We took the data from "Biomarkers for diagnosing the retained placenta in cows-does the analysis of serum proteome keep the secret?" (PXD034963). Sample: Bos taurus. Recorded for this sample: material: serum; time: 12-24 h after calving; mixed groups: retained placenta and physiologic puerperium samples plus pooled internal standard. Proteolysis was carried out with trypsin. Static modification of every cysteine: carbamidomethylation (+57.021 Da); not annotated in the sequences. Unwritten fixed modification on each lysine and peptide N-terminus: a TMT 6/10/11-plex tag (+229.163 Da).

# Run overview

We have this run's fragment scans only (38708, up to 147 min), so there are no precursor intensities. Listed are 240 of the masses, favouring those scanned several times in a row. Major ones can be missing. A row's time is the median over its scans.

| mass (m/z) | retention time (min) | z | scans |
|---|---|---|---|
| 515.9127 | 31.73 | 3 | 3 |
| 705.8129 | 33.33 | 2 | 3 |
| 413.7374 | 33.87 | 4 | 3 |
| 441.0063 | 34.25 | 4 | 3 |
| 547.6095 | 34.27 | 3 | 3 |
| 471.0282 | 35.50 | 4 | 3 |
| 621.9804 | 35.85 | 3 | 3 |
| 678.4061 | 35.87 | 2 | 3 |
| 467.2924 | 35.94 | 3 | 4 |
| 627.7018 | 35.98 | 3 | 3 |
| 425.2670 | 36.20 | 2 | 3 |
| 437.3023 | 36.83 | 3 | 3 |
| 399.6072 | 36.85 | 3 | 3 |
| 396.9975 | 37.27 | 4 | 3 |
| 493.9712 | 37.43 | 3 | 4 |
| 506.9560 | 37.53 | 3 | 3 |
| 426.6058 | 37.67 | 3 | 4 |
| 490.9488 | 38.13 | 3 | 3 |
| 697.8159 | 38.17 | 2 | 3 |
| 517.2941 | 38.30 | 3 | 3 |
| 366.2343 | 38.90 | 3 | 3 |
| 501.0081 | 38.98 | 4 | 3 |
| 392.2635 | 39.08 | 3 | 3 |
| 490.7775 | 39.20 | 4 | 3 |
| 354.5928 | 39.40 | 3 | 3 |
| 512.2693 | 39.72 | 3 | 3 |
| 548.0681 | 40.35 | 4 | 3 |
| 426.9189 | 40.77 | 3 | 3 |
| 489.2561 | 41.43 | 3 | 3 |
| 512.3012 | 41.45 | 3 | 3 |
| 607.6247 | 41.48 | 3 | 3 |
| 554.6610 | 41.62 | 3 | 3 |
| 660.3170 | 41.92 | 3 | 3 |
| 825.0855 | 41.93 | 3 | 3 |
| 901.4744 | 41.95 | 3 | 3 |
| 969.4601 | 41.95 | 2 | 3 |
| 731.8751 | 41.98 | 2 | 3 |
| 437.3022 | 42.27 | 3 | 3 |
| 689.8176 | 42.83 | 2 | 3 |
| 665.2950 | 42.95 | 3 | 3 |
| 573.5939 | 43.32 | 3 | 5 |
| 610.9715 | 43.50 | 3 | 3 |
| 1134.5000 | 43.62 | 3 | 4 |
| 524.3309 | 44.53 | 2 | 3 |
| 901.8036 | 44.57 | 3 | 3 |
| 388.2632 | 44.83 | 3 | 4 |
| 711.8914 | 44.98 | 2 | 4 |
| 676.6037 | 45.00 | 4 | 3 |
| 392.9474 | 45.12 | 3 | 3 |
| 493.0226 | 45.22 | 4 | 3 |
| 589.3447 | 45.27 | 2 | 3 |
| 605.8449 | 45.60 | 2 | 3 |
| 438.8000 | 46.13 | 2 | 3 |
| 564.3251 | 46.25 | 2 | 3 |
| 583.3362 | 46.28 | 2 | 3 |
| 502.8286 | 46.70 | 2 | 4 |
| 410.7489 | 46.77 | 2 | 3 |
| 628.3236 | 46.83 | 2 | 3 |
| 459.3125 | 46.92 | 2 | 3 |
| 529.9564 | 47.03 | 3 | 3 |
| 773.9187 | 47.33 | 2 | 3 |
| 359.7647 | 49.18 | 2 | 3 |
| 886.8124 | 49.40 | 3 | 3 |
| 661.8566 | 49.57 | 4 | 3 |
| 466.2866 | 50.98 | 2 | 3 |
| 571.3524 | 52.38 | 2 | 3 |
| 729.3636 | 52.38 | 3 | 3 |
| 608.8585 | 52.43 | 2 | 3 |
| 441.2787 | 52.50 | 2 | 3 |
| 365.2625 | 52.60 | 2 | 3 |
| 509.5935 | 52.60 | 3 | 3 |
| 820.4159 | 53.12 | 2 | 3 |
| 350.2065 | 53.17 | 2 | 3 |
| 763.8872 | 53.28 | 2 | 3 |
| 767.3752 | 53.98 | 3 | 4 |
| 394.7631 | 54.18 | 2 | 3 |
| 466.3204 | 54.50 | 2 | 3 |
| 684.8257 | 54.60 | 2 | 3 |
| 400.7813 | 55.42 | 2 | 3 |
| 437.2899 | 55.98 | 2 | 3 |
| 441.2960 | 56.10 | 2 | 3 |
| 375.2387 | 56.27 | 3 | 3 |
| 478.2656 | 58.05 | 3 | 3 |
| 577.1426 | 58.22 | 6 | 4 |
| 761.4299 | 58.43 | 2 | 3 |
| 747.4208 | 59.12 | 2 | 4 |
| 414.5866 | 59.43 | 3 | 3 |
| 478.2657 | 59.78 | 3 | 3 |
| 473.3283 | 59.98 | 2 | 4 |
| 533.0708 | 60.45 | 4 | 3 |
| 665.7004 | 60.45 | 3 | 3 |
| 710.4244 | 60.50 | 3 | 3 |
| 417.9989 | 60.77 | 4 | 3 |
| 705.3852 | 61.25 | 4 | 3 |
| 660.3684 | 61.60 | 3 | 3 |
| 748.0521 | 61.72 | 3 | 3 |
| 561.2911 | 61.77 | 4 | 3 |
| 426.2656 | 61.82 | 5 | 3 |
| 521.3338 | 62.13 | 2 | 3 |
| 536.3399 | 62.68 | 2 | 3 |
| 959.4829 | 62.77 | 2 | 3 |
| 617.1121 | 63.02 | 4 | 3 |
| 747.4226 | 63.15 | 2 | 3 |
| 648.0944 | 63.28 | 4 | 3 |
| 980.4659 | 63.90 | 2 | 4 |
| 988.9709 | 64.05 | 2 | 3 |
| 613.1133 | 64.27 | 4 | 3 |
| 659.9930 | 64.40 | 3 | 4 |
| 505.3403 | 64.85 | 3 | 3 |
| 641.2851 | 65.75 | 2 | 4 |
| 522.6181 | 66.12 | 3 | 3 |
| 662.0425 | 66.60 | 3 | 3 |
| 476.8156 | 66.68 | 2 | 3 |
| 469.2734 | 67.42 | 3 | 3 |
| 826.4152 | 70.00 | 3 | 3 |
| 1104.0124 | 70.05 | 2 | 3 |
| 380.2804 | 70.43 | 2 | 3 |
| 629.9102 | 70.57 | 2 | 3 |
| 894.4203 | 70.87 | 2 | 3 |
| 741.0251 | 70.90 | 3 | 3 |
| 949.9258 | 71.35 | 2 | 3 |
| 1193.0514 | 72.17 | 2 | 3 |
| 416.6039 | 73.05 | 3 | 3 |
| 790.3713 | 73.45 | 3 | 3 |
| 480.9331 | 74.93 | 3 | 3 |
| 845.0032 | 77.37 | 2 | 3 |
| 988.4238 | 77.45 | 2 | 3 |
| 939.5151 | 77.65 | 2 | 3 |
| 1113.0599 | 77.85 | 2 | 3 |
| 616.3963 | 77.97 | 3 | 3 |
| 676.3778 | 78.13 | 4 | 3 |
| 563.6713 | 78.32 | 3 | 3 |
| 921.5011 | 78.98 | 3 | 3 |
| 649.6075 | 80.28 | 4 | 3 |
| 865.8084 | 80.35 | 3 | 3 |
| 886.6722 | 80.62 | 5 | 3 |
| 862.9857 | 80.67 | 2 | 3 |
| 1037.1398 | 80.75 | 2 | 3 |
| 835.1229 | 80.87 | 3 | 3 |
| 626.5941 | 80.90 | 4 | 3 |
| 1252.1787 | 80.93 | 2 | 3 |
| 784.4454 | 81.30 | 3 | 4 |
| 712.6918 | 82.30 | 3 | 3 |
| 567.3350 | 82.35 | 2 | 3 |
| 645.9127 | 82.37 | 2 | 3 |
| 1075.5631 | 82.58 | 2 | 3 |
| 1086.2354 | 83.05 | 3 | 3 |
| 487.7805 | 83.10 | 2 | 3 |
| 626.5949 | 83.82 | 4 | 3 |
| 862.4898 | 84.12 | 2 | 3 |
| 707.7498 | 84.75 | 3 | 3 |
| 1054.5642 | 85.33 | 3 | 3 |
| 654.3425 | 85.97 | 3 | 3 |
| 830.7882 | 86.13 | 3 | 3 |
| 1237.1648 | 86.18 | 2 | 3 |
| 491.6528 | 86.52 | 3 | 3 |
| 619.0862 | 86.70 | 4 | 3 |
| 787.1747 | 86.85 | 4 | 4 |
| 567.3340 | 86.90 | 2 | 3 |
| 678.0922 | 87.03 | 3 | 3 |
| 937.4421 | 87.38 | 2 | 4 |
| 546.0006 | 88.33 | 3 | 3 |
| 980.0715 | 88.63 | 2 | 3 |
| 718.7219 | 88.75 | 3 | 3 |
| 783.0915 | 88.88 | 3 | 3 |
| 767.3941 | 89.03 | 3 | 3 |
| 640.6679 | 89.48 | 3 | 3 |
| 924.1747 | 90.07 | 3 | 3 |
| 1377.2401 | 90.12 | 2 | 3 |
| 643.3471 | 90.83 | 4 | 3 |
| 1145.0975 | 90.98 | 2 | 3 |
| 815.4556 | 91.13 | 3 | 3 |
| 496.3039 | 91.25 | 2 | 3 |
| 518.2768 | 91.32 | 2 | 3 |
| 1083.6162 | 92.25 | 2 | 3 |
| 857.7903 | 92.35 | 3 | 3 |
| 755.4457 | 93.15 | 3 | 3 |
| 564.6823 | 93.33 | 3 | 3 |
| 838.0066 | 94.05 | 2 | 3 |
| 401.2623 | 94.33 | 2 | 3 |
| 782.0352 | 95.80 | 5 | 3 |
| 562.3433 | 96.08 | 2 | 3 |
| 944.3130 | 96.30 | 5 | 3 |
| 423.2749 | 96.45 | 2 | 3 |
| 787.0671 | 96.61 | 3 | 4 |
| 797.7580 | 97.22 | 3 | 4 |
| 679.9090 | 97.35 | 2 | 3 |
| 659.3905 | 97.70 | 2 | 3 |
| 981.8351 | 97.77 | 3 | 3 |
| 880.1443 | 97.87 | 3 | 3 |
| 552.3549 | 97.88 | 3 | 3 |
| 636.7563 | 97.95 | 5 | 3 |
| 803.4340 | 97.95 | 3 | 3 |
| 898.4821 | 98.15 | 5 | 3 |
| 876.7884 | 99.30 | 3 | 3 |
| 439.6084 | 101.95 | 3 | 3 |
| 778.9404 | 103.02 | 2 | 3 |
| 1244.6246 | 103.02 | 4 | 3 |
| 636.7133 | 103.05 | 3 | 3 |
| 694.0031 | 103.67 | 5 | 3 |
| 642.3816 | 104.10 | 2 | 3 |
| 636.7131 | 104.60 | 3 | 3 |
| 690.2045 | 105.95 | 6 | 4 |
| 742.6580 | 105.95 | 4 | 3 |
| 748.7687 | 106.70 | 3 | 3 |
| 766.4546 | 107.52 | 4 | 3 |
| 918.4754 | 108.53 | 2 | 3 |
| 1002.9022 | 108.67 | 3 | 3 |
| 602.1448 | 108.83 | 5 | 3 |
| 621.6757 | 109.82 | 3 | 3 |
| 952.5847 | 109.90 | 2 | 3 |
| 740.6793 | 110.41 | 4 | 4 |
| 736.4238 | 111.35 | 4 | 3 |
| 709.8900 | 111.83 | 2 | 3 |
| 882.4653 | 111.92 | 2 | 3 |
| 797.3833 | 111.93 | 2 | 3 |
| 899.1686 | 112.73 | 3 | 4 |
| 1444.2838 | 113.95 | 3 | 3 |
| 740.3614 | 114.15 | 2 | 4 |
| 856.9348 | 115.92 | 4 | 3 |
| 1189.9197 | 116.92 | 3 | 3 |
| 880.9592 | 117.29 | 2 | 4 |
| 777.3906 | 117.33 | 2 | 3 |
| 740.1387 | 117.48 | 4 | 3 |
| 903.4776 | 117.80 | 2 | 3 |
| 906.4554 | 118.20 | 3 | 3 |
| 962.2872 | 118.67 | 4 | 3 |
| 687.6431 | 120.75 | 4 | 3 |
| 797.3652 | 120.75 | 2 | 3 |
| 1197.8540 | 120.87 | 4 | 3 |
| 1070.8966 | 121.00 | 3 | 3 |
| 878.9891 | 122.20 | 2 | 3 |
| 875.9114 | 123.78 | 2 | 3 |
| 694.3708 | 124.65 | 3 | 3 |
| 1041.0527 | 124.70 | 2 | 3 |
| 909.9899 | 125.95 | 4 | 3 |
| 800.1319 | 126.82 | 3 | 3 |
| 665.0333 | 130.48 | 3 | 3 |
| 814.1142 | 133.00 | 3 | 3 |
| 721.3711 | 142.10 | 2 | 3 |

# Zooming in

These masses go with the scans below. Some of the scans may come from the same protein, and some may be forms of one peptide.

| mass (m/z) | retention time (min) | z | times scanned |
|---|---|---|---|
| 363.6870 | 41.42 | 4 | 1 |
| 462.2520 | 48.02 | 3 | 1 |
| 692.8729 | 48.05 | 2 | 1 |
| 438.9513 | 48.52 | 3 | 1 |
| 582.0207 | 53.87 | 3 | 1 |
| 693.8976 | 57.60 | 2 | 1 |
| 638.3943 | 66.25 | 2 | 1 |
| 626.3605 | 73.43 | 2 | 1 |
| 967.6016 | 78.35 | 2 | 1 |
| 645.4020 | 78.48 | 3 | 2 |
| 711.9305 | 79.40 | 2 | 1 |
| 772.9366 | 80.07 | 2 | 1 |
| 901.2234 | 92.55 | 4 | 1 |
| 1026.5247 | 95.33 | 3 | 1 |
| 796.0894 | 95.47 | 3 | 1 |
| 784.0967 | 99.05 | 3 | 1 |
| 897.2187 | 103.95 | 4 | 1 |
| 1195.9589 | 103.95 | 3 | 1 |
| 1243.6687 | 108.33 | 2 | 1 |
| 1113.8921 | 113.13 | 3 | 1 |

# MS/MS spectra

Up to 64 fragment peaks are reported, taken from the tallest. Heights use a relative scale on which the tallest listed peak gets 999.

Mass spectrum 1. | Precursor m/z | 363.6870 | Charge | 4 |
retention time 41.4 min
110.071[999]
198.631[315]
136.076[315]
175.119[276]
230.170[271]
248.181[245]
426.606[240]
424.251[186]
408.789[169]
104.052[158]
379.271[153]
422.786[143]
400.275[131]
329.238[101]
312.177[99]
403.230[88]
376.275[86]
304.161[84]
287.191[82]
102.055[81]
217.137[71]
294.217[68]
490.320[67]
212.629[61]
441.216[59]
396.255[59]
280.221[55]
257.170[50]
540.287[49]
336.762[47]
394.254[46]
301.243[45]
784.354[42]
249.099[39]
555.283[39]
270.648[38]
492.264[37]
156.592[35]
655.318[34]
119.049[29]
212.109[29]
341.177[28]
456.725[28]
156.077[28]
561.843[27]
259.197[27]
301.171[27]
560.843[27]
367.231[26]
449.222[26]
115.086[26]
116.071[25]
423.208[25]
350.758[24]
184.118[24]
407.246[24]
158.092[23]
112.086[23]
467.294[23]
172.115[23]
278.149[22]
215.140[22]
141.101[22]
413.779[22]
ID: GHMLEN[Deamidated]HVER
ID confidence: high
Alternatives: n/a
From: Inter-alpha-trypsin inhibitor heavy chain H1 (ITIH1, Q0VCM5)
Ion assignments: 102.055 [imm(E)]; 104.052 [imm(M)]; 110.071 [imm(H)]; 112.086 [imm(R-NH3)]; 158.092 [y1-NH3]; 175.119 [y1]; 212.629 [b2++]; 230.170 [intact tag]; 259.197 [a1]; 270.648 [y4++]; 278.149 [b3++]; 287.191 [b1]; 304.161 [y2]; 396.255 [a2]; 403.230 [y3]; 424.251 [b2]; 449.222 [y7++]; 456.725 [b6++]; 540.287 [y4]; 655.318 [y5]; 784.354 [y6]

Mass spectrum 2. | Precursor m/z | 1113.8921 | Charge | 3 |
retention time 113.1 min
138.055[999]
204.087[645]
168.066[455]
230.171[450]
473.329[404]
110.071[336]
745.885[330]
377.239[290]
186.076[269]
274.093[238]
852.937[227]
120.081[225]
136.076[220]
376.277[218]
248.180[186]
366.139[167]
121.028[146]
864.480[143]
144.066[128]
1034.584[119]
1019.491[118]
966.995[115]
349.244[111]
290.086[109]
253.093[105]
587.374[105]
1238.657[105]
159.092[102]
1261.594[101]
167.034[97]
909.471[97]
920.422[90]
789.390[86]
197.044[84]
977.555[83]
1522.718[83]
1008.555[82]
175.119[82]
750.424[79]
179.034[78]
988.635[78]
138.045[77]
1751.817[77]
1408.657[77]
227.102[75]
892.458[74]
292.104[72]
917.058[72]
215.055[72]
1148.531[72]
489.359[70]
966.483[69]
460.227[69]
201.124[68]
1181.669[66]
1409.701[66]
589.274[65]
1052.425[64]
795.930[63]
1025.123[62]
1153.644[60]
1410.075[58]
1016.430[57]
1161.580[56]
ID: FPLYNLGFGHDVDLNFLEVMSLENNGR
ID confidence: high
Alternatives: n/a
From: Inter-alpha-trypsin inhibitor heavy chain H1 (ITIH1, Q0VCM5)
Ion assignments: 110.071 [imm(H)]; 120.081 [imm(F)]; 136.076 [imm(Y)]; 175.119 [y1]; 230.171 [intact tag]; 349.244 [a1]; 377.239 [b1]; 460.227 [y4]; 587.374 [b3]; 589.274 [y5]; 745.885 [b11++]; 750.424 [b4]; 789.390 [y7]; 852.937 [b13++]; 864.480 [b5]; 909.471 [b14++]; 920.422 [y8]; 966.483 [b15++]; 977.555 [b6]; 1019.491 [y9]; 1034.584 [b7]; 1148.531 [y10]; 1181.669 [b8]; 1238.657 [b9]; 1522.718 [y13]

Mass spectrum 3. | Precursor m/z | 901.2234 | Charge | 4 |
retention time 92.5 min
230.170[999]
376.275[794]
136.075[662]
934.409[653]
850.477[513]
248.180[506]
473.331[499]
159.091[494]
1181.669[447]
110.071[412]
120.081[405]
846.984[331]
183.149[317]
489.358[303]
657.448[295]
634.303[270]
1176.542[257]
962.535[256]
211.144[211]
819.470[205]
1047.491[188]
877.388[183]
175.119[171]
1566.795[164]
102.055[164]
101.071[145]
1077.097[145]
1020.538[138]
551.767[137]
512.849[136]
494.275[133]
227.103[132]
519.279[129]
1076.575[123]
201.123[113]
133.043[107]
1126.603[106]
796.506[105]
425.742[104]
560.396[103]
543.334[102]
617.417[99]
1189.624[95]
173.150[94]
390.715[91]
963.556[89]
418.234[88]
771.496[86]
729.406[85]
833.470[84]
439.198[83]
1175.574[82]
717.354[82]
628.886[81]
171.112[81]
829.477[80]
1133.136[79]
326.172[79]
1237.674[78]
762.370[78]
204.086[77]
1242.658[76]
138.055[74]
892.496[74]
ID: GMTDQDGLEPIIDKPLDDYLPLEM[Oxidation]VGPR
ID confidence: fairly high
Alternatives: n/a
From: Inter-alpha-trypsin inhibitor heavy chain H1 (ITIH1, Q0VCM5)
Ion assignments: 101.071 [imm(Q)]; 102.055 [imm(E)]; 136.075 [imm(Y)]; 175.119 [y1]; 230.170 [intact tag]; 418.234 [b2]; 519.279 [b3]; 634.303 [b4]; 762.370 [b5]; 850.477 [y8-CH4SO]; 877.388 [b6]; 934.409 [b7]; 963.556 [y9-CH4SO]; 1047.491 [b8]; 1176.542 [b9]

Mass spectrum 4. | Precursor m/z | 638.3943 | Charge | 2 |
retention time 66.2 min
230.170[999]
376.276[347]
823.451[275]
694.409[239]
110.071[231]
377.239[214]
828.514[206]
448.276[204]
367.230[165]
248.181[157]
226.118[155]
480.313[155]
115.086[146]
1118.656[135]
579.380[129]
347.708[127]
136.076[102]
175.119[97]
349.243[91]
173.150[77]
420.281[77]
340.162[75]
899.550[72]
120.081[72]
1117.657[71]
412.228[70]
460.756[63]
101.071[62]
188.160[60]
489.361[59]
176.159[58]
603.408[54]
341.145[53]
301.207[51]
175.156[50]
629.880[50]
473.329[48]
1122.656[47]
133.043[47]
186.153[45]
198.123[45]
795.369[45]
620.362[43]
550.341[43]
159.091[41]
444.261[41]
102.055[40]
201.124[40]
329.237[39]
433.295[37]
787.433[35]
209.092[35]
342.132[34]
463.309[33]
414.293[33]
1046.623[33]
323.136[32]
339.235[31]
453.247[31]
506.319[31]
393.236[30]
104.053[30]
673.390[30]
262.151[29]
ID: FAPQNLK
ID confidence: fairly high
Alternatives: n/a
From: Inter-alpha-trypsin inhibitor heavy chain H1 (ITIH1, Q0VCM5)
Ion assignments: 101.071 [imm(Q)]; 120.081 [imm(F)]; 230.170 [intact tag]; 340.162 [internal PQN]; 349.243 [a1]; 376.276 [y1]; 377.239 [b1]; 420.281 [a2]; 448.276 [b2]; 453.247 [internal PQNL]; 489.361 [y2]; 603.408 [y3]; 629.880 [parent-NH3++]; 673.390 [b4]; 787.433 [b5]; 828.514 [y5]; 899.550 [y6]

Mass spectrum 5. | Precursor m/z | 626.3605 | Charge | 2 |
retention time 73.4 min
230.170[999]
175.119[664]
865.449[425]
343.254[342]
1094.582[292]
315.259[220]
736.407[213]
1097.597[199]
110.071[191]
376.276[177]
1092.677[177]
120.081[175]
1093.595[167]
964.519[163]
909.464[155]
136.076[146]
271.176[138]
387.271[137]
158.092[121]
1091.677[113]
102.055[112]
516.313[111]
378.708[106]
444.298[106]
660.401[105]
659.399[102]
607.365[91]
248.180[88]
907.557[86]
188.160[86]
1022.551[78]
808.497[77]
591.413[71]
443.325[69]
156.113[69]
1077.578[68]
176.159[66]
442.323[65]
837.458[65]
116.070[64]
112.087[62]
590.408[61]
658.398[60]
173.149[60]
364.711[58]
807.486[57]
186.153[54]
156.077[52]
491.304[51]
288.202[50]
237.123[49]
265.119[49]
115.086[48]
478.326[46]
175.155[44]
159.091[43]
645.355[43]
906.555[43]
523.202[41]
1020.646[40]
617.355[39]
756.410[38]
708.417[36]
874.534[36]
ID: LTYEEVLR
ID confidence: high
Alternatives: n/a
From: Inter-alpha-trypsin inhibitor heavy chain H1 (ITIH1, Q0VCM5)
Ion assignments: 102.055 [imm(E)]; 112.087 [imm(R-NH3)]; 136.076 [imm(Y)]; 158.092 [y1-NH3]; 175.119 [y1]; 230.170 [intact tag]; 271.176 [y2-NH3]; 288.202 [y2]; 315.259 [a1]; 343.254 [b1]; 387.271 [y3]; 444.298 [b2]; 516.313 [y4]; 523.202 [internal TYEE]; 607.365 [b3]; 617.355 [parent-H2O++]; 645.355 [y5]; 736.407 [b4]; 837.458 [a5]; 865.449 [b5]; 909.464 [y7]; 964.519 [b6]

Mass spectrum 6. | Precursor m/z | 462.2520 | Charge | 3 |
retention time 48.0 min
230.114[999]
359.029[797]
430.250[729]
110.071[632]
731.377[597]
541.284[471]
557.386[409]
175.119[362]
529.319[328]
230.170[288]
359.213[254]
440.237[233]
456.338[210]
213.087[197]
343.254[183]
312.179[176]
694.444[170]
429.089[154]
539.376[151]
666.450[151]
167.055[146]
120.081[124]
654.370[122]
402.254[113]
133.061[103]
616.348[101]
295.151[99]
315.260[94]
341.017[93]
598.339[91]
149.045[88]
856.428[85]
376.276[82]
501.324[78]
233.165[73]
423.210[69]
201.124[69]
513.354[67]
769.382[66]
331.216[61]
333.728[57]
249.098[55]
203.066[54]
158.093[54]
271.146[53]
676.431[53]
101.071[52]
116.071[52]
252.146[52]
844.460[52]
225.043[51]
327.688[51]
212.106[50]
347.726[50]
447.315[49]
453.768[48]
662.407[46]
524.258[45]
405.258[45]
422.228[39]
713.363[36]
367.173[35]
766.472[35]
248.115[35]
ID: EAVSDLTQHR
ID confidence: high
Alternatives: n/a
From: Inter-alpha-trypsin inhibitor heavy chain H1 (ITIH1, Q0VCM5)
Ion assignments: 101.071 [imm(Q)]; 110.071 [imm(H)]; 158.093 [y1-NH3]; 175.119 [y1]; 203.066 [internal SD]; 212.106 [y3-NH3++]; 230.114 [internal TQ]; 230.170 [intact tag]; 271.146 [y4++]; 295.151 [y2-NH3]; 312.179 [y2]; 327.688 [y5++]; 331.216 [a1]; 359.213 [b1]; 367.173 [internal TQH]; 402.254 [a2]; 422.228 [y3-H2O]; 423.210 [y3-NH3]; 430.250 [b2]; 440.237 [y3]; 501.324 [a3]; 524.258 [y4-NH3]; 529.319 [b3]; 541.284 [y4]; 598.339 [b4-H2O]; 616.348 [b4]; 654.370 [y5]; 713.363 [b5-H2O]; 731.377 [b5]; 844.460 [b6]; 856.428 [y7]

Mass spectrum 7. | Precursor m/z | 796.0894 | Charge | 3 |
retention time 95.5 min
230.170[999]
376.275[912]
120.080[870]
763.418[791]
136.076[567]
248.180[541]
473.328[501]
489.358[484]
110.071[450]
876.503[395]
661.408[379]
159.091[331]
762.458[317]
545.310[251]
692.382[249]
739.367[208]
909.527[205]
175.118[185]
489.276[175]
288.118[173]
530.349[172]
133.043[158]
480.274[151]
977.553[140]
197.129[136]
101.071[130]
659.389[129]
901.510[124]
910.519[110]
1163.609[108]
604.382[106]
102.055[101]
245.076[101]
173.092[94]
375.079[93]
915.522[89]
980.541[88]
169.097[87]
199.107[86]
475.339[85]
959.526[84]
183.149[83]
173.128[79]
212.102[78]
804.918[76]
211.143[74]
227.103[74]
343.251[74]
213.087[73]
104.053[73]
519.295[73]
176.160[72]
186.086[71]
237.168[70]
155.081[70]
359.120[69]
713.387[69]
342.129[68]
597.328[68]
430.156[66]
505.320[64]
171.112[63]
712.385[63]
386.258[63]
ID: ISDFAITADENAFTGDIK
ID confidence: high
Alternatives: n/a
From: Inter-alpha-trypsin inhibitor heavy chain H1 (ITIH1, Q0VCM5)
Ion assignments: 102.055 [imm(E)]; 120.080 [imm(F)]; 155.081 [internal TA-H2O]; 173.092 [internal TA]; 186.086 [internal NA]; 230.170 [intact tag]; 245.076 [internal DE]; 288.118 [internal TAD]; 343.251 [b1]; 359.120 [internal DEN]; 376.275 [y1]; 430.156 [internal ADEN]; 489.358 [y2]; 545.310 [b3]; 604.382 [y3]; 661.408 [y4]; 692.382 [b4]; 762.458 [y5]; 763.418 [b5]; 876.503 [b6]; 909.527 [y6]; 959.526 [b7-H2O]; 977.553 [b7]; 1163.609 [b9]

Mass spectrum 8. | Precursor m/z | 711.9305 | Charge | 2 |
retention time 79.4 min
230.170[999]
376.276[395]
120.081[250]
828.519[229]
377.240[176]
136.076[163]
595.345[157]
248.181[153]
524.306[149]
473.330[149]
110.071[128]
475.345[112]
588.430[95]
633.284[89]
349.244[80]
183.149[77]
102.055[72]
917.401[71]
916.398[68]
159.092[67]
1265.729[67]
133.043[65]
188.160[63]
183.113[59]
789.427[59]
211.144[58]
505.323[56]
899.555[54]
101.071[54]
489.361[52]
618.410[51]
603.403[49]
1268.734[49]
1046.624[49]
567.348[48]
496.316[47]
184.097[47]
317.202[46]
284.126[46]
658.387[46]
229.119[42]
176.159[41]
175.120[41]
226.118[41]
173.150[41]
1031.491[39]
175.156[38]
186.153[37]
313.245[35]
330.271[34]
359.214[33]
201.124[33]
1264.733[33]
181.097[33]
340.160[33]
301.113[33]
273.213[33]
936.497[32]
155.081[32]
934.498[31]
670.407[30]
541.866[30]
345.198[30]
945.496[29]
Against scan 4, the neutral mass is about 147.07 Da heavier. The peaks in common include that scan's b1, y1, y2, y3, y5 and y6. Shifted by that mass: scan 4's b2 to 595.345 (b3 here), b5 to 934.498 (b6 here).
ID: FFAPQNLK
ID confidence: high
Alternatives: n/a
From: Inter-alpha-trypsin inhibitor heavy chain H1 (ITIH1, Q0VCM5)
Ion assignments: 101.071 [imm(Q)]; 120.081 [imm(F)]; 230.170 [intact tag]; 340.160 [internal PQN]; 349.244 [a1]; 376.276 [y1]; 377.240 [b1]; 489.361 [y2]; 496.316 [a2]; 524.306 [b2]; 567.348 [a3]; 595.345 [b3]; 603.403 [y3]; 828.519 [y5]; 899.555 [y6]; 934.498 [b6]; 1046.624 [y7]

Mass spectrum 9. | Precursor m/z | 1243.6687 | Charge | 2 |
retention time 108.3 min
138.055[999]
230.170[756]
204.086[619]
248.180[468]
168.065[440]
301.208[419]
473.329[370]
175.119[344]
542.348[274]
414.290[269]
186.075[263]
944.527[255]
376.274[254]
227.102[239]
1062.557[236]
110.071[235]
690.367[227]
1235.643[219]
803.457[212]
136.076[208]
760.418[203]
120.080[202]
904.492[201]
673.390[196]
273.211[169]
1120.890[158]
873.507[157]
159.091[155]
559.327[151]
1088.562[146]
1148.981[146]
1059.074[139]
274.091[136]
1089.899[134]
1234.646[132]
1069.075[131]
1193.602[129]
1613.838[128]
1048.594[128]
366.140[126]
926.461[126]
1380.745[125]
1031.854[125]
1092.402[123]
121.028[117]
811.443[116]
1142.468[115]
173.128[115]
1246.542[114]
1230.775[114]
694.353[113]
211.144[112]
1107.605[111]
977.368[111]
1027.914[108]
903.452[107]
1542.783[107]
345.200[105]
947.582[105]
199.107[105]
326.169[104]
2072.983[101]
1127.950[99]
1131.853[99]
ID: ALQMSLAYQFVTPLTSMTVR
ID confidence: high
Alternatives: n/a
From: Inter-alpha-trypsin inhibitor heavy chain H1 (ITIH1, Q0VCM5)
Ion assignments: 120.080 [imm(F)]; 136.076 [imm(Y)]; 175.119 [y1]; 230.170 [intact tag]; 273.211 [a1]; 301.208 [b1]; 414.290 [b2]; 542.348 [b3]; 673.390 [b4]; 690.367 [y12++]; 694.353 [y6]; 760.418 [b5]; 873.507 [b6]; 904.492 [y8]; 944.527 [b7]; 1107.605 [b8]; 1234.646 [parent-H2O++]; 1235.643 [b9]; 1542.783 [y13]; 1613.838 [y14]

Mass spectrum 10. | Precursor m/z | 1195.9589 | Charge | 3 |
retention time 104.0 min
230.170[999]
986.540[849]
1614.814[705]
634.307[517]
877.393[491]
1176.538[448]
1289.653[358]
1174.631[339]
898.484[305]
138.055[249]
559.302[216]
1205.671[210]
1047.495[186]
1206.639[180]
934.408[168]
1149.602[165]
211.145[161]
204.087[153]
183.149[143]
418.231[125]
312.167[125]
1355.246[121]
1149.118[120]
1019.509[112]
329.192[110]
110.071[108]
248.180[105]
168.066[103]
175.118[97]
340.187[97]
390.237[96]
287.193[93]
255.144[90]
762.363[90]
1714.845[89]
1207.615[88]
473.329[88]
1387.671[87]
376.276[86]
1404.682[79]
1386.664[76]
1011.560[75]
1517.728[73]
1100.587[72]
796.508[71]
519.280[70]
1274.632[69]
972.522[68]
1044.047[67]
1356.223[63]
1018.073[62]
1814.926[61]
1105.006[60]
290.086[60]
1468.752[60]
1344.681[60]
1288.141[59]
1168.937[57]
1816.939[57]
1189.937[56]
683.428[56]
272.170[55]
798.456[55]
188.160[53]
Against scan 3, this peptide measures about 16.01 Da lighter. Recurring here: that scan's b3, b4, b5, b6, b7, b8, b9 and y1.
ID: GMTDQDGLEPIIDKPLDDYLPLEMVGPR
ID confidence: high
Alternatives: n/a
From: Inter-alpha-trypsin inhibitor heavy chain H1 (ITIH1, Q0VCM5)
Ion assignments: 175.118 [y1]; 183.149 [internal PI-CO]; 211.145 [internal PI]; 230.170 [intact tag]; 255.144 [y2-NH3]; 272.170 [y2]; 287.193 [b1]; 312.167 [y3-NH3]; 329.192 [y3]; 340.187 [internal LEP]; 390.237 [a2]; 418.231 [b2]; 519.280 [b3]; 559.302 [y5]; 634.307 [b4]; 683.428 [internal IDKP]; 762.363 [b5]; 796.508 [internal PIIDK]; 877.393 [b6]; 898.484 [y8]; 934.408 [b7]; 986.540 [b14++]; 1011.560 [y9]; 1044.047 [y16++]; 1047.495 [b8]; 1100.587 [y17++]; 1149.118 [b17++]; 1174.631 [y10]; 1176.538 [b9]; 1189.937 [parent-H2O+++]; 1205.671 [y19++]; 1206.639 [b18++]; 1288.141 [b19++]; 1289.653 [y11]; 1344.681 [b20++]; 1355.246 [y22++]; 1386.664 [b11]; 1387.671 [y12-NH3]; 1404.682 [y12]; 1614.814 [b13]

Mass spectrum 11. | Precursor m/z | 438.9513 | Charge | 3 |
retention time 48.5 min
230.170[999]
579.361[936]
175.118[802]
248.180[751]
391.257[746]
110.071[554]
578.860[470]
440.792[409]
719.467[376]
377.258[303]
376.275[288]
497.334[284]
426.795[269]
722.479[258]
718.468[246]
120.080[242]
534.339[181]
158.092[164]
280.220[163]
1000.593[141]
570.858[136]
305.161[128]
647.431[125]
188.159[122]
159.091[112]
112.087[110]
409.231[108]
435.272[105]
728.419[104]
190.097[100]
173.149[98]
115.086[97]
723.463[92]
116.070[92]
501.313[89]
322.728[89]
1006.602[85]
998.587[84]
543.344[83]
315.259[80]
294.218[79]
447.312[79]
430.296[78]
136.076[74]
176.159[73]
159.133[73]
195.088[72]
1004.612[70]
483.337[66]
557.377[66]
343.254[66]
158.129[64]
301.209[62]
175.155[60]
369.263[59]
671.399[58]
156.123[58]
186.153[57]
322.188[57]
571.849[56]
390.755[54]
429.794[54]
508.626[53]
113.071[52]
ID: KGHVLFR
ID confidence: high
Alternatives: n/a
From: Inter-alpha-trypsin inhibitor heavy chain H1 (ITIH1, Q0VCM5)
Ion assignments: 110.071 [imm(H)]; 112.087 [imm(R-NH3)]; 120.080 [imm(F)]; 158.092 [y1-NH3]; 175.118 [y1]; 230.170 [intact tag]; 294.218 [b1++]; 305.161 [y2-NH3]; 322.188 [y2]; 322.728 [b2++]; 391.257 [b3++]; 435.272 [y3]; 440.792 [b4++]; 497.334 [b5++]; 534.339 [y4]; 671.399 [y5]; 728.419 [y6]

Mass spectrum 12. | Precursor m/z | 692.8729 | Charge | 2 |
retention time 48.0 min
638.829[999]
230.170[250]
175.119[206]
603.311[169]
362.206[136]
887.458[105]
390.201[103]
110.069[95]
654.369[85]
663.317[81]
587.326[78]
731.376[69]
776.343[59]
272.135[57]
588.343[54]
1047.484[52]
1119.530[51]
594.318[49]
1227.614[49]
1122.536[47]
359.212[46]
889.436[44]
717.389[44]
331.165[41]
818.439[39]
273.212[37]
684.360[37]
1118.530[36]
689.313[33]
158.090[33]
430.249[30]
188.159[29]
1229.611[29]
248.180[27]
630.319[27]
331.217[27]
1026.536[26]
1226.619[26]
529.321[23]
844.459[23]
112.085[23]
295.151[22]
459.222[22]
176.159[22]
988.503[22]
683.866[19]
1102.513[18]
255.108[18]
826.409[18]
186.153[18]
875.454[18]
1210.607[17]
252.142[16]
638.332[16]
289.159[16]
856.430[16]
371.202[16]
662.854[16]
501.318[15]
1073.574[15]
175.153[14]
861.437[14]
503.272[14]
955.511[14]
Same neutral mass as scan 6, in a different charge state and at about the same time. Shared peaks include that scan's b1, b2, b3, b5, b6, y1, y5 and y7.
ID: EAVSDLTQHR
ID confidence: high
Alternatives: n/a
From: Inter-alpha-trypsin inhibitor heavy chain H1 (ITIH1, Q0VCM5)
Ion assignments: 110.069 [imm(H)]; 158.090 [y1-NH3]; 175.119 [y1]; 230.170 [intact tag]; 295.151 [y2-NH3]; 331.217 [a1]; 359.212 [b1]; 430.249 [b2]; 501.318 [a3]; 529.321 [b3]; 654.369 [y5]; 683.866 [parent-H2O++]; 684.360 [parent-NH3++]; 731.376 [b5]; 844.459 [b6]; 856.430 [y7]; 955.511 [y8]; 1026.536 [y9]; 1073.574 [b8]; 1210.607 [b9]

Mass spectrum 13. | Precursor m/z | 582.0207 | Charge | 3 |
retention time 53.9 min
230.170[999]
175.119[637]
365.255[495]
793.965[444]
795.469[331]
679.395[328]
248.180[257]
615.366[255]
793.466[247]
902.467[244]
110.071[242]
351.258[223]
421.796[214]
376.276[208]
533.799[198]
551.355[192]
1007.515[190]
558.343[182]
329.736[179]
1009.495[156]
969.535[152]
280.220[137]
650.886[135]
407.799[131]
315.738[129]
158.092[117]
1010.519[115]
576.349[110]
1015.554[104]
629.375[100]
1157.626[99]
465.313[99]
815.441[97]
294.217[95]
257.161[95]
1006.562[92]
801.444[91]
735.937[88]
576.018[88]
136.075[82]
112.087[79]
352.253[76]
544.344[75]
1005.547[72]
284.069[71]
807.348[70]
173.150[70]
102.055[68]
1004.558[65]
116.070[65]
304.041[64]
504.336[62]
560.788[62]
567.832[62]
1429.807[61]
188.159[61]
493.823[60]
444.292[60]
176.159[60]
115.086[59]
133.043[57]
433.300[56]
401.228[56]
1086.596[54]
ID: KAAISGENAGLVR
ID confidence: high
Alternatives: n/a
From: Inter-alpha-trypsin inhibitor heavy chain H1 (ITIH1, Q0VCM5)
Ion assignments: 102.055 [imm(E)]; 112.087 [imm(R-NH3)]; 158.092 [y1-NH3]; 175.119 [y1]; 230.170 [intact tag]; 257.161 [y2-NH3]; 294.217 [b1++]; 329.736 [b2++]; 365.255 [b3++]; 421.796 [b4++]; 444.292 [y4]; 465.313 [b5++]; 493.823 [b6++]; 558.343 [b7++]; 576.018 [parent-H2O+++]; 576.349 [parent-NH3+++]; 615.366 [b8++]; 629.375 [y6]; 650.886 [b9++]; 679.395 [b10++]; 735.937 [b11++]; 815.441 [y8]; 902.467 [y9]; 1015.554 [y10]; 1086.596 [y11]; 1157.626 [y12]

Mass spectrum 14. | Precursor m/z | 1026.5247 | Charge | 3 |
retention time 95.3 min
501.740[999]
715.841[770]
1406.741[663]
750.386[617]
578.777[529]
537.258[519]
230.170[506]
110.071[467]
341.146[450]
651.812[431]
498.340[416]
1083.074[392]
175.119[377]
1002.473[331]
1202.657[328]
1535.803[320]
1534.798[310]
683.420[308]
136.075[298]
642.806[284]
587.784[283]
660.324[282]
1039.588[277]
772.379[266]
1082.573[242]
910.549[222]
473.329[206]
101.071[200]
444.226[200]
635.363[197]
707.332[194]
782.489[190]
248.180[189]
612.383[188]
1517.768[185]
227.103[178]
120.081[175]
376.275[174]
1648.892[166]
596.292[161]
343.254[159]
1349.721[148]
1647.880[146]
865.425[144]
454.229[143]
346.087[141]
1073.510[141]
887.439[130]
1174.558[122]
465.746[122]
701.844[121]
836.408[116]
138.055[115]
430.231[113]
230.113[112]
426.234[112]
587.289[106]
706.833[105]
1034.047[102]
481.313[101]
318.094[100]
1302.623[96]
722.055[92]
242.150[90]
ID: IYEDHDATQQLQGFYEQVANPLLR
ID confidence: high
Alternatives: n/a
From: Inter-alpha-trypsin inhibitor heavy chain H1 (ITIH1, Q0VCM5)
Ion assignments: 101.071 [imm(Q)]; 110.071 [imm(H)]; 120.081 [imm(F)]; 136.075 [imm(Y)]; 175.119 [y1]; 230.113 [internal TQ]; 230.170 [intact tag]; 242.150 [internal QL]; 343.254 [b1]; 444.226 [b5++]; 481.313 [y4-NH3]; 498.340 [y4]; 501.740 [b6++]; 537.258 [b7++]; 578.777 [b8-H2O++]; 587.784 [b8++]; 612.383 [y5]; 635.363 [b3]; 642.806 [b9-H2O++]; 651.812 [b9++]; 683.420 [y6]; 706.833 [b10-H2O++]; 707.332 [b10-NH3++]; 715.841 [b10++]; 750.386 [b4]; 772.379 [b11++]; 782.489 [y7]; 836.408 [b12++]; 887.439 [b5]; 910.549 [y8]; 1002.473 [b6]; 1039.588 [y9]; 1073.510 [b7]; 1174.558 [b8]; 1202.657 [y10]; 1302.623 [b9]; 1349.721 [y11]; 1406.741 [y12]; 1517.768 [y13-NH3]; 1534.798 [y13]; 1535.803 [y13 M+1]; 1647.880 [y14]; 1648.892 [y14 M+1]

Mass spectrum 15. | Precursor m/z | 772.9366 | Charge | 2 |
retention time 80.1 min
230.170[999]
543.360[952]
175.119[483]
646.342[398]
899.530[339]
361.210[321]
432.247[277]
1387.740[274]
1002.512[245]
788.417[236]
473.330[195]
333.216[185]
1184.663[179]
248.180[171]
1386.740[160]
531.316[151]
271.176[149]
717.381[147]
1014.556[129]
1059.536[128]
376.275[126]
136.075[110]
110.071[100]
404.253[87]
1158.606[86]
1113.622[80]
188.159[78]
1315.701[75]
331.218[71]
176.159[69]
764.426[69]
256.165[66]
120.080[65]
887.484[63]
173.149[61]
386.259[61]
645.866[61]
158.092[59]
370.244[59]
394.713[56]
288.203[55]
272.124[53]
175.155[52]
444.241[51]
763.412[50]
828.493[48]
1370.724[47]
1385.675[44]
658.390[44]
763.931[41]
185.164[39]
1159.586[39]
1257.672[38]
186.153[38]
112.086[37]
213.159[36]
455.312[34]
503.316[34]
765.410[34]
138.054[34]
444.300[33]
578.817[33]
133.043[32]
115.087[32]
ID: MAVDAAVDGVVIR
ID confidence: high
Alternatives: n/a
From: Inter-alpha-trypsin inhibitor heavy chain H1 (ITIH1, Q0VCM5)
Ion assignments: 112.086 [imm(R-NH3)]; 158.092 [y1-NH3]; 175.119 [y1]; 185.164 [internal VI-CO]; 213.159 [internal VI]; 230.170 [intact tag]; 256.165 [internal GVV]; 271.176 [y2-NH3]; 272.124 [internal VDG]; 288.203 [y2]; 333.216 [a1]; 361.210 [b1]; 370.244 [y3-NH3]; 404.253 [a2]; 432.247 [b2]; 503.316 [a3]; 531.316 [b3]; 543.360 [y5]; 646.342 [b4]; 658.390 [y6]; 717.381 [b5]; 763.931 [parent-H2O++]; 764.426 [parent-NH3++]; 788.417 [b6]; 828.493 [y8]; 887.484 [b7]; 899.530 [y9]; 1002.512 [b8]; 1014.556 [y10]; 1059.536 [b9]; 1113.622 [y11]; 1158.606 [b10]; 1184.663 [y12]; 1257.672 [b11]

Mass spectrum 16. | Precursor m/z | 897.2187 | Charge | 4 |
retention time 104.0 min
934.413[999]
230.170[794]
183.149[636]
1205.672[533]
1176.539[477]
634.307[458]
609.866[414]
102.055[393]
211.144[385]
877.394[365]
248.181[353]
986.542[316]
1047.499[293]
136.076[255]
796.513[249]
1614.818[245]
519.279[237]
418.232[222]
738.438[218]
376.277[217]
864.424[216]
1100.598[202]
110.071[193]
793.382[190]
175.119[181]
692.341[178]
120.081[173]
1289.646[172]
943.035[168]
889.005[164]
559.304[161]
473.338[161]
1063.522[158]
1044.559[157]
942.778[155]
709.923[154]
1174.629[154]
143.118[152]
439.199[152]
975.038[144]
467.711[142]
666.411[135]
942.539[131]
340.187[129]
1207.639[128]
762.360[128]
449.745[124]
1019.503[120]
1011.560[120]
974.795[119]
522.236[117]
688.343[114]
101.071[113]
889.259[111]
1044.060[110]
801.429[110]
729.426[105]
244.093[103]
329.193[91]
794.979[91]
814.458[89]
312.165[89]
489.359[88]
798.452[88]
The same neutral mass as scan 10, in a different charge state and at about the same time. Shared peaks include that scan's y3, y5, y9, y10, y11, y16++, y17++ and y19++.
ID: GMTDQDGLEPIIDKPLDDYLPLEMVGPR
ID confidence: high
Alternatives: n/a
From: Inter-alpha-trypsin inhibitor heavy chain H1 (ITIH1, Q0VCM5)
Ion assignments: 101.071 [imm(Q)]; 102.055 [imm(E)]; 136.076 [imm(Y)]; 175.119 [y1]; 183.149 [internal PI-CO]; 211.144 [internal PI]; 230.170 [intact tag]; 244.093 [internal DQ]; 312.165 [y3-NH3]; 329.193 [y3]; 340.187 [internal LEP]; 418.232 [b2]; 449.745 [y8++]; 519.279 [b3]; 559.304 [y5]; 634.307 [b4]; 688.343 [y6]; 762.360 [b5]; 796.513 [internal PIIDK]; 801.429 [y7]; 877.394 [b6]; 934.413 [b7]; 1011.560 [y9]; 1019.503 [a8]; 1044.060 [y16++]; 1044.559 [y16++ M+1]; 1047.499 [b8]; 1100.598 [y17++]; 1174.629 [y10]; 1176.539 [b9]; 1205.672 [y19++]; 1289.646 [y11]

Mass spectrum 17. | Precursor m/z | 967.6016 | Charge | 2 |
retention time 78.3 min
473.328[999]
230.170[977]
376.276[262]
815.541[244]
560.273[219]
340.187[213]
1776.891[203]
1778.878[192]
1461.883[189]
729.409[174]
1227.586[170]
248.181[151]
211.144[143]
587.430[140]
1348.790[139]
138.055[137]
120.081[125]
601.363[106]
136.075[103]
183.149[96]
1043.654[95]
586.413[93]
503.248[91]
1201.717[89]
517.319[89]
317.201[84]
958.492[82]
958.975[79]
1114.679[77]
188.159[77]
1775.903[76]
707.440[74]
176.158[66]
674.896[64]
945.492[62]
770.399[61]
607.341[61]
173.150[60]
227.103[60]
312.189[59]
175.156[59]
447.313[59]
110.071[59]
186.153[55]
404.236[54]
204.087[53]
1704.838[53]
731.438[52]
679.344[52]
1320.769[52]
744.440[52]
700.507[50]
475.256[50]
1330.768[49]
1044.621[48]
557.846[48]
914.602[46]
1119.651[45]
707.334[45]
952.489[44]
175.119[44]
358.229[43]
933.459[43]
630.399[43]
ID: KLDVEASFLPK
ID confidence: high
Alternatives: n/a
From: Inter-alpha-trypsin inhibitor heavy chain H1 (ITIH1, Q0VCM5)
Ion assignments: 120.081 [imm(F)]; 230.170 [intact tag]; 376.276 [y1]; 473.328 [y2]; 557.846 [b6++]; 586.413 [y3]; 587.430 [b1]; 601.363 [b7++]; 674.896 [b8++]; 700.507 [b2]; 731.438 [b9++]; 815.541 [b3]; 914.602 [b4]; 1043.654 [b5]; 1114.679 [b6]; 1119.651 [y8]; 1201.717 [b7]; 1330.768 [b8-H2O]; 1348.790 [b8]; 1461.883 [b9]

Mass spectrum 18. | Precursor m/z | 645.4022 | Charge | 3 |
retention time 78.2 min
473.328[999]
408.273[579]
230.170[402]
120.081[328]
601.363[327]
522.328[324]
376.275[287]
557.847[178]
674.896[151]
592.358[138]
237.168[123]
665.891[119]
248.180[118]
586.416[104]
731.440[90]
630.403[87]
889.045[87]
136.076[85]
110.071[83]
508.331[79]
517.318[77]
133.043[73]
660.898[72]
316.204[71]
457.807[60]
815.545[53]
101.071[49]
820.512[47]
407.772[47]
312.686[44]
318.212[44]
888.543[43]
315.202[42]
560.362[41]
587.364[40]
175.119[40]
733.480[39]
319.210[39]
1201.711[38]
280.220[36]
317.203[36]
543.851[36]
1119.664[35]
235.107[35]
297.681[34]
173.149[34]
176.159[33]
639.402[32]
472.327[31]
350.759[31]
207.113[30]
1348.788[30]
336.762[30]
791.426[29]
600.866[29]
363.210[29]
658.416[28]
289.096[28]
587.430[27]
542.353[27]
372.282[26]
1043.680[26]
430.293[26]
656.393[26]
The same neutral mass as scan 17, at another charge and at about the same time. Shared peaks include that scan's b7++, b8, b8++, b9++, y1, y2, y3 and y8.
ID: KLDVEASFLPK
ID confidence: high
Alternatives: n/a
From: Inter-alpha-trypsin inhibitor heavy chain H1 (ITIH1, Q0VCM5)
Ion assignments: 120.081 [imm(F)]; 207.113 [internal SF-CO]; 230.170 [intact tag]; 235.107 [internal SF]; 237.168 [y2++]; 350.759 [b2++]; 376.275 [y1]; 408.273 [b3++]; 457.807 [b4++]; 473.328 [y2]; 522.328 [b5++]; 557.847 [b6++]; 586.416 [y3]; 587.430 [b1]; 592.358 [b7-H2O++]; 601.363 [b7++]; 639.402 [parent-H2O+++]; 665.891 [b8-H2O++]; 674.896 [b8++]; 731.440 [b9++]; 733.480 [y4]; 815.545 [b3]; 820.512 [y5]; 1119.664 [y8]; 1201.711 [b7]; 1348.788 [b8]

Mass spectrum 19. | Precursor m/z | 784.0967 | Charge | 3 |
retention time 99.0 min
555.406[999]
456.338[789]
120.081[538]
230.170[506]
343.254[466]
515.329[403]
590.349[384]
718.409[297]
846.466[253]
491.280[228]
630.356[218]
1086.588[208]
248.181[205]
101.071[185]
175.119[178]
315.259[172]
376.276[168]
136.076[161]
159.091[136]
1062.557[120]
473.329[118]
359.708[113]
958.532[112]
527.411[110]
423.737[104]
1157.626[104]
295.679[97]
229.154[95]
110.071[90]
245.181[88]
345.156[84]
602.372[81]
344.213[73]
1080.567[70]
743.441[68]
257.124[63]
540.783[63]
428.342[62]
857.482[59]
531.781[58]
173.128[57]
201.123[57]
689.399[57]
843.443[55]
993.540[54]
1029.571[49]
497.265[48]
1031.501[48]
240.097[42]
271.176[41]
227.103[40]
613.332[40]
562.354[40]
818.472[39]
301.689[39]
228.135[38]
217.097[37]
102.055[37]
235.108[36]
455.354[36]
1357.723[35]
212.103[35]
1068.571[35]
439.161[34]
ID: NFVQQFSLAGATNLN[Deamidated]GGLLR
ID confidence: high
Alternatives: n/a
From: Inter-alpha-trypsin inhibitor heavy chain H1 (ITIH1, Q0VCM5)
Ion assignments: 101.071 [imm(Q)]; 120.081 [imm(F)]; 175.119 [y1]; 228.135 [internal GGL]; 230.170 [intact tag]; 271.176 [y2-NH3]; 344.213 [b1]; 491.280 [b2]; 515.329 [y5]; 562.354 [a3]; 590.349 [b3]; 613.332 [y6-NH3]; 630.356 [y6]; 718.409 [b4]; 743.441 [y7]; 818.472 [a5]; 846.466 [b5]; 857.482 [y8]; 958.532 [y9]; 993.540 [b6]; 1029.571 [y10]; 1062.557 [b7-H2O]; 1068.571 [y11-H2O]; 1080.567 [b7]; 1086.588 [y11]; 1157.626 [y12]

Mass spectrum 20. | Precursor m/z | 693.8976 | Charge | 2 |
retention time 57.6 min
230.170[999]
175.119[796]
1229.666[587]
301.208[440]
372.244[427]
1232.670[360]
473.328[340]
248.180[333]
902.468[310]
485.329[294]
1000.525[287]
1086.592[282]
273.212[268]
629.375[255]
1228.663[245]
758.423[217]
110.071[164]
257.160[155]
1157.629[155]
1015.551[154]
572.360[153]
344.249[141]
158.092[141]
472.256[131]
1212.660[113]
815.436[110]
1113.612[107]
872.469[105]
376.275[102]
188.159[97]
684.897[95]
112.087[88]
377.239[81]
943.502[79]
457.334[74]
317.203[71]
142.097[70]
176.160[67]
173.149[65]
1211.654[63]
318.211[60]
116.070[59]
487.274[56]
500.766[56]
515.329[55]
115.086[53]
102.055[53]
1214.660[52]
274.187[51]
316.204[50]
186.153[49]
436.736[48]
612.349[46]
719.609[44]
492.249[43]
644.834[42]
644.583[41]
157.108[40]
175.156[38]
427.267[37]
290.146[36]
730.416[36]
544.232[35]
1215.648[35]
Compared with scan 13, this peptide measures about 357.26 Da lighter. The peaks in common include scan 13's y1, y8, y9, y10 and y11.
ID: AAISGENAGLVR
ID confidence: high
Alternatives: n/a
From: Inter-alpha-trypsin inhibitor heavy chain H1 (ITIH1, Q0VCM5)
Ion assignments: 102.055 [imm(E)]; 112.087 [imm(R-NH3)]; 157.108 [y1-H2O]; 158.092 [y1-NH3]; 175.119 [y1]; 230.170 [intact tag]; 257.160 [y2-NH3]; 273.212 [a1]; 274.187 [y2]; 301.208 [b1]; 344.249 [a2]; 372.244 [b2]; 427.267 [y4-NH3]; 457.334 [a3]; 485.329 [b3]; 515.329 [y5]; 572.360 [b4]; 612.349 [y6-NH3]; 629.375 [b5]; 684.897 [parent-H2O++]; 758.423 [b6]; 815.436 [y8]; 872.469 [b7]; 902.468 [y9]; 943.502 [b8]; 1000.525 [b9]; 1015.551 [y10]; 1086.592 [y11]; 1113.612 [b10]

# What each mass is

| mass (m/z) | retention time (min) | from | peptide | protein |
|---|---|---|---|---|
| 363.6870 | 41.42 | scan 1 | GHMLEN[Deamidated]HVER | ITIH1 |
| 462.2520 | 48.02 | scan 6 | EAVSDLTQHR | ITIH1 |
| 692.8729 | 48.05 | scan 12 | EAVSDLTQHR | ITIH1 |
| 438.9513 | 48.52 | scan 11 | KGHVLFR | ITIH1 |
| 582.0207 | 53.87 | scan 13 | KAAISGENAGLVR | ITIH1 |
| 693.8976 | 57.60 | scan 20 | AAISGENAGLVR | ITIH1 |
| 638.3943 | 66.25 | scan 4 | FAPQNLK | ITIH1 |
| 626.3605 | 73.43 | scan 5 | LTYEEVLR | ITIH1 |
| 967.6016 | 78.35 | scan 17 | KLDVEASFLPK | ITIH1 |
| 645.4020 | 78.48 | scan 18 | KLDVEASFLPK | ITIH1 |
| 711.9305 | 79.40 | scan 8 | FFAPQNLK | ITIH1 |
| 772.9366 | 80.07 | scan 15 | MAVDAAVDGVVIR | ITIH1 |
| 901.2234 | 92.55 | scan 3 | GMTDQDGLEPIIDKPLDDYLPLEM[Oxidation]VGPR | ITIH1 |
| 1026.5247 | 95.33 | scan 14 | IYEDHDATQQLQGFYEQVANPLLR | ITIH1 |
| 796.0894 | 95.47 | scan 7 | ISDFAITADENAFTGDIK | ITIH1 |
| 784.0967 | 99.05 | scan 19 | NFVQQFSLAGATNLN[Deamidated]GGLLR | ITIH1 |
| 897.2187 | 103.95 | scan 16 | GMTDQDGLEPIIDKPLDDYLPLEMVGPR | ITIH1 |
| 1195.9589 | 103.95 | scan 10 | GMTDQDGLEPIIDKPLDDYLPLEMVGPR | ITIH1 |
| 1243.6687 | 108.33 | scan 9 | ALQMSLAYQFVTPLTSMTVR | ITIH1 |
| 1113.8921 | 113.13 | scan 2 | FPLYNLGFGHDVDLNFLEVMSLENNGR | ITIH1 |

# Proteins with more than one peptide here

- Scans 1, 2, 3, 4, 5, 6, 7, 8, 9, 10, 11, 12, 13, 14, 15, 16, 17, 18, 19 and 20: 16 peptides of Inter-alpha-trypsin inhibitor heavy chain H1 (ITIH1, Q0VCM5). These scans cover residues 37-49, 92-109, 120-132, 157-164, 199-209, 224-230, 275-282, 352-371, 423-449, 453-476, 485-494, 550-559 and 588-635 of its 906 residues.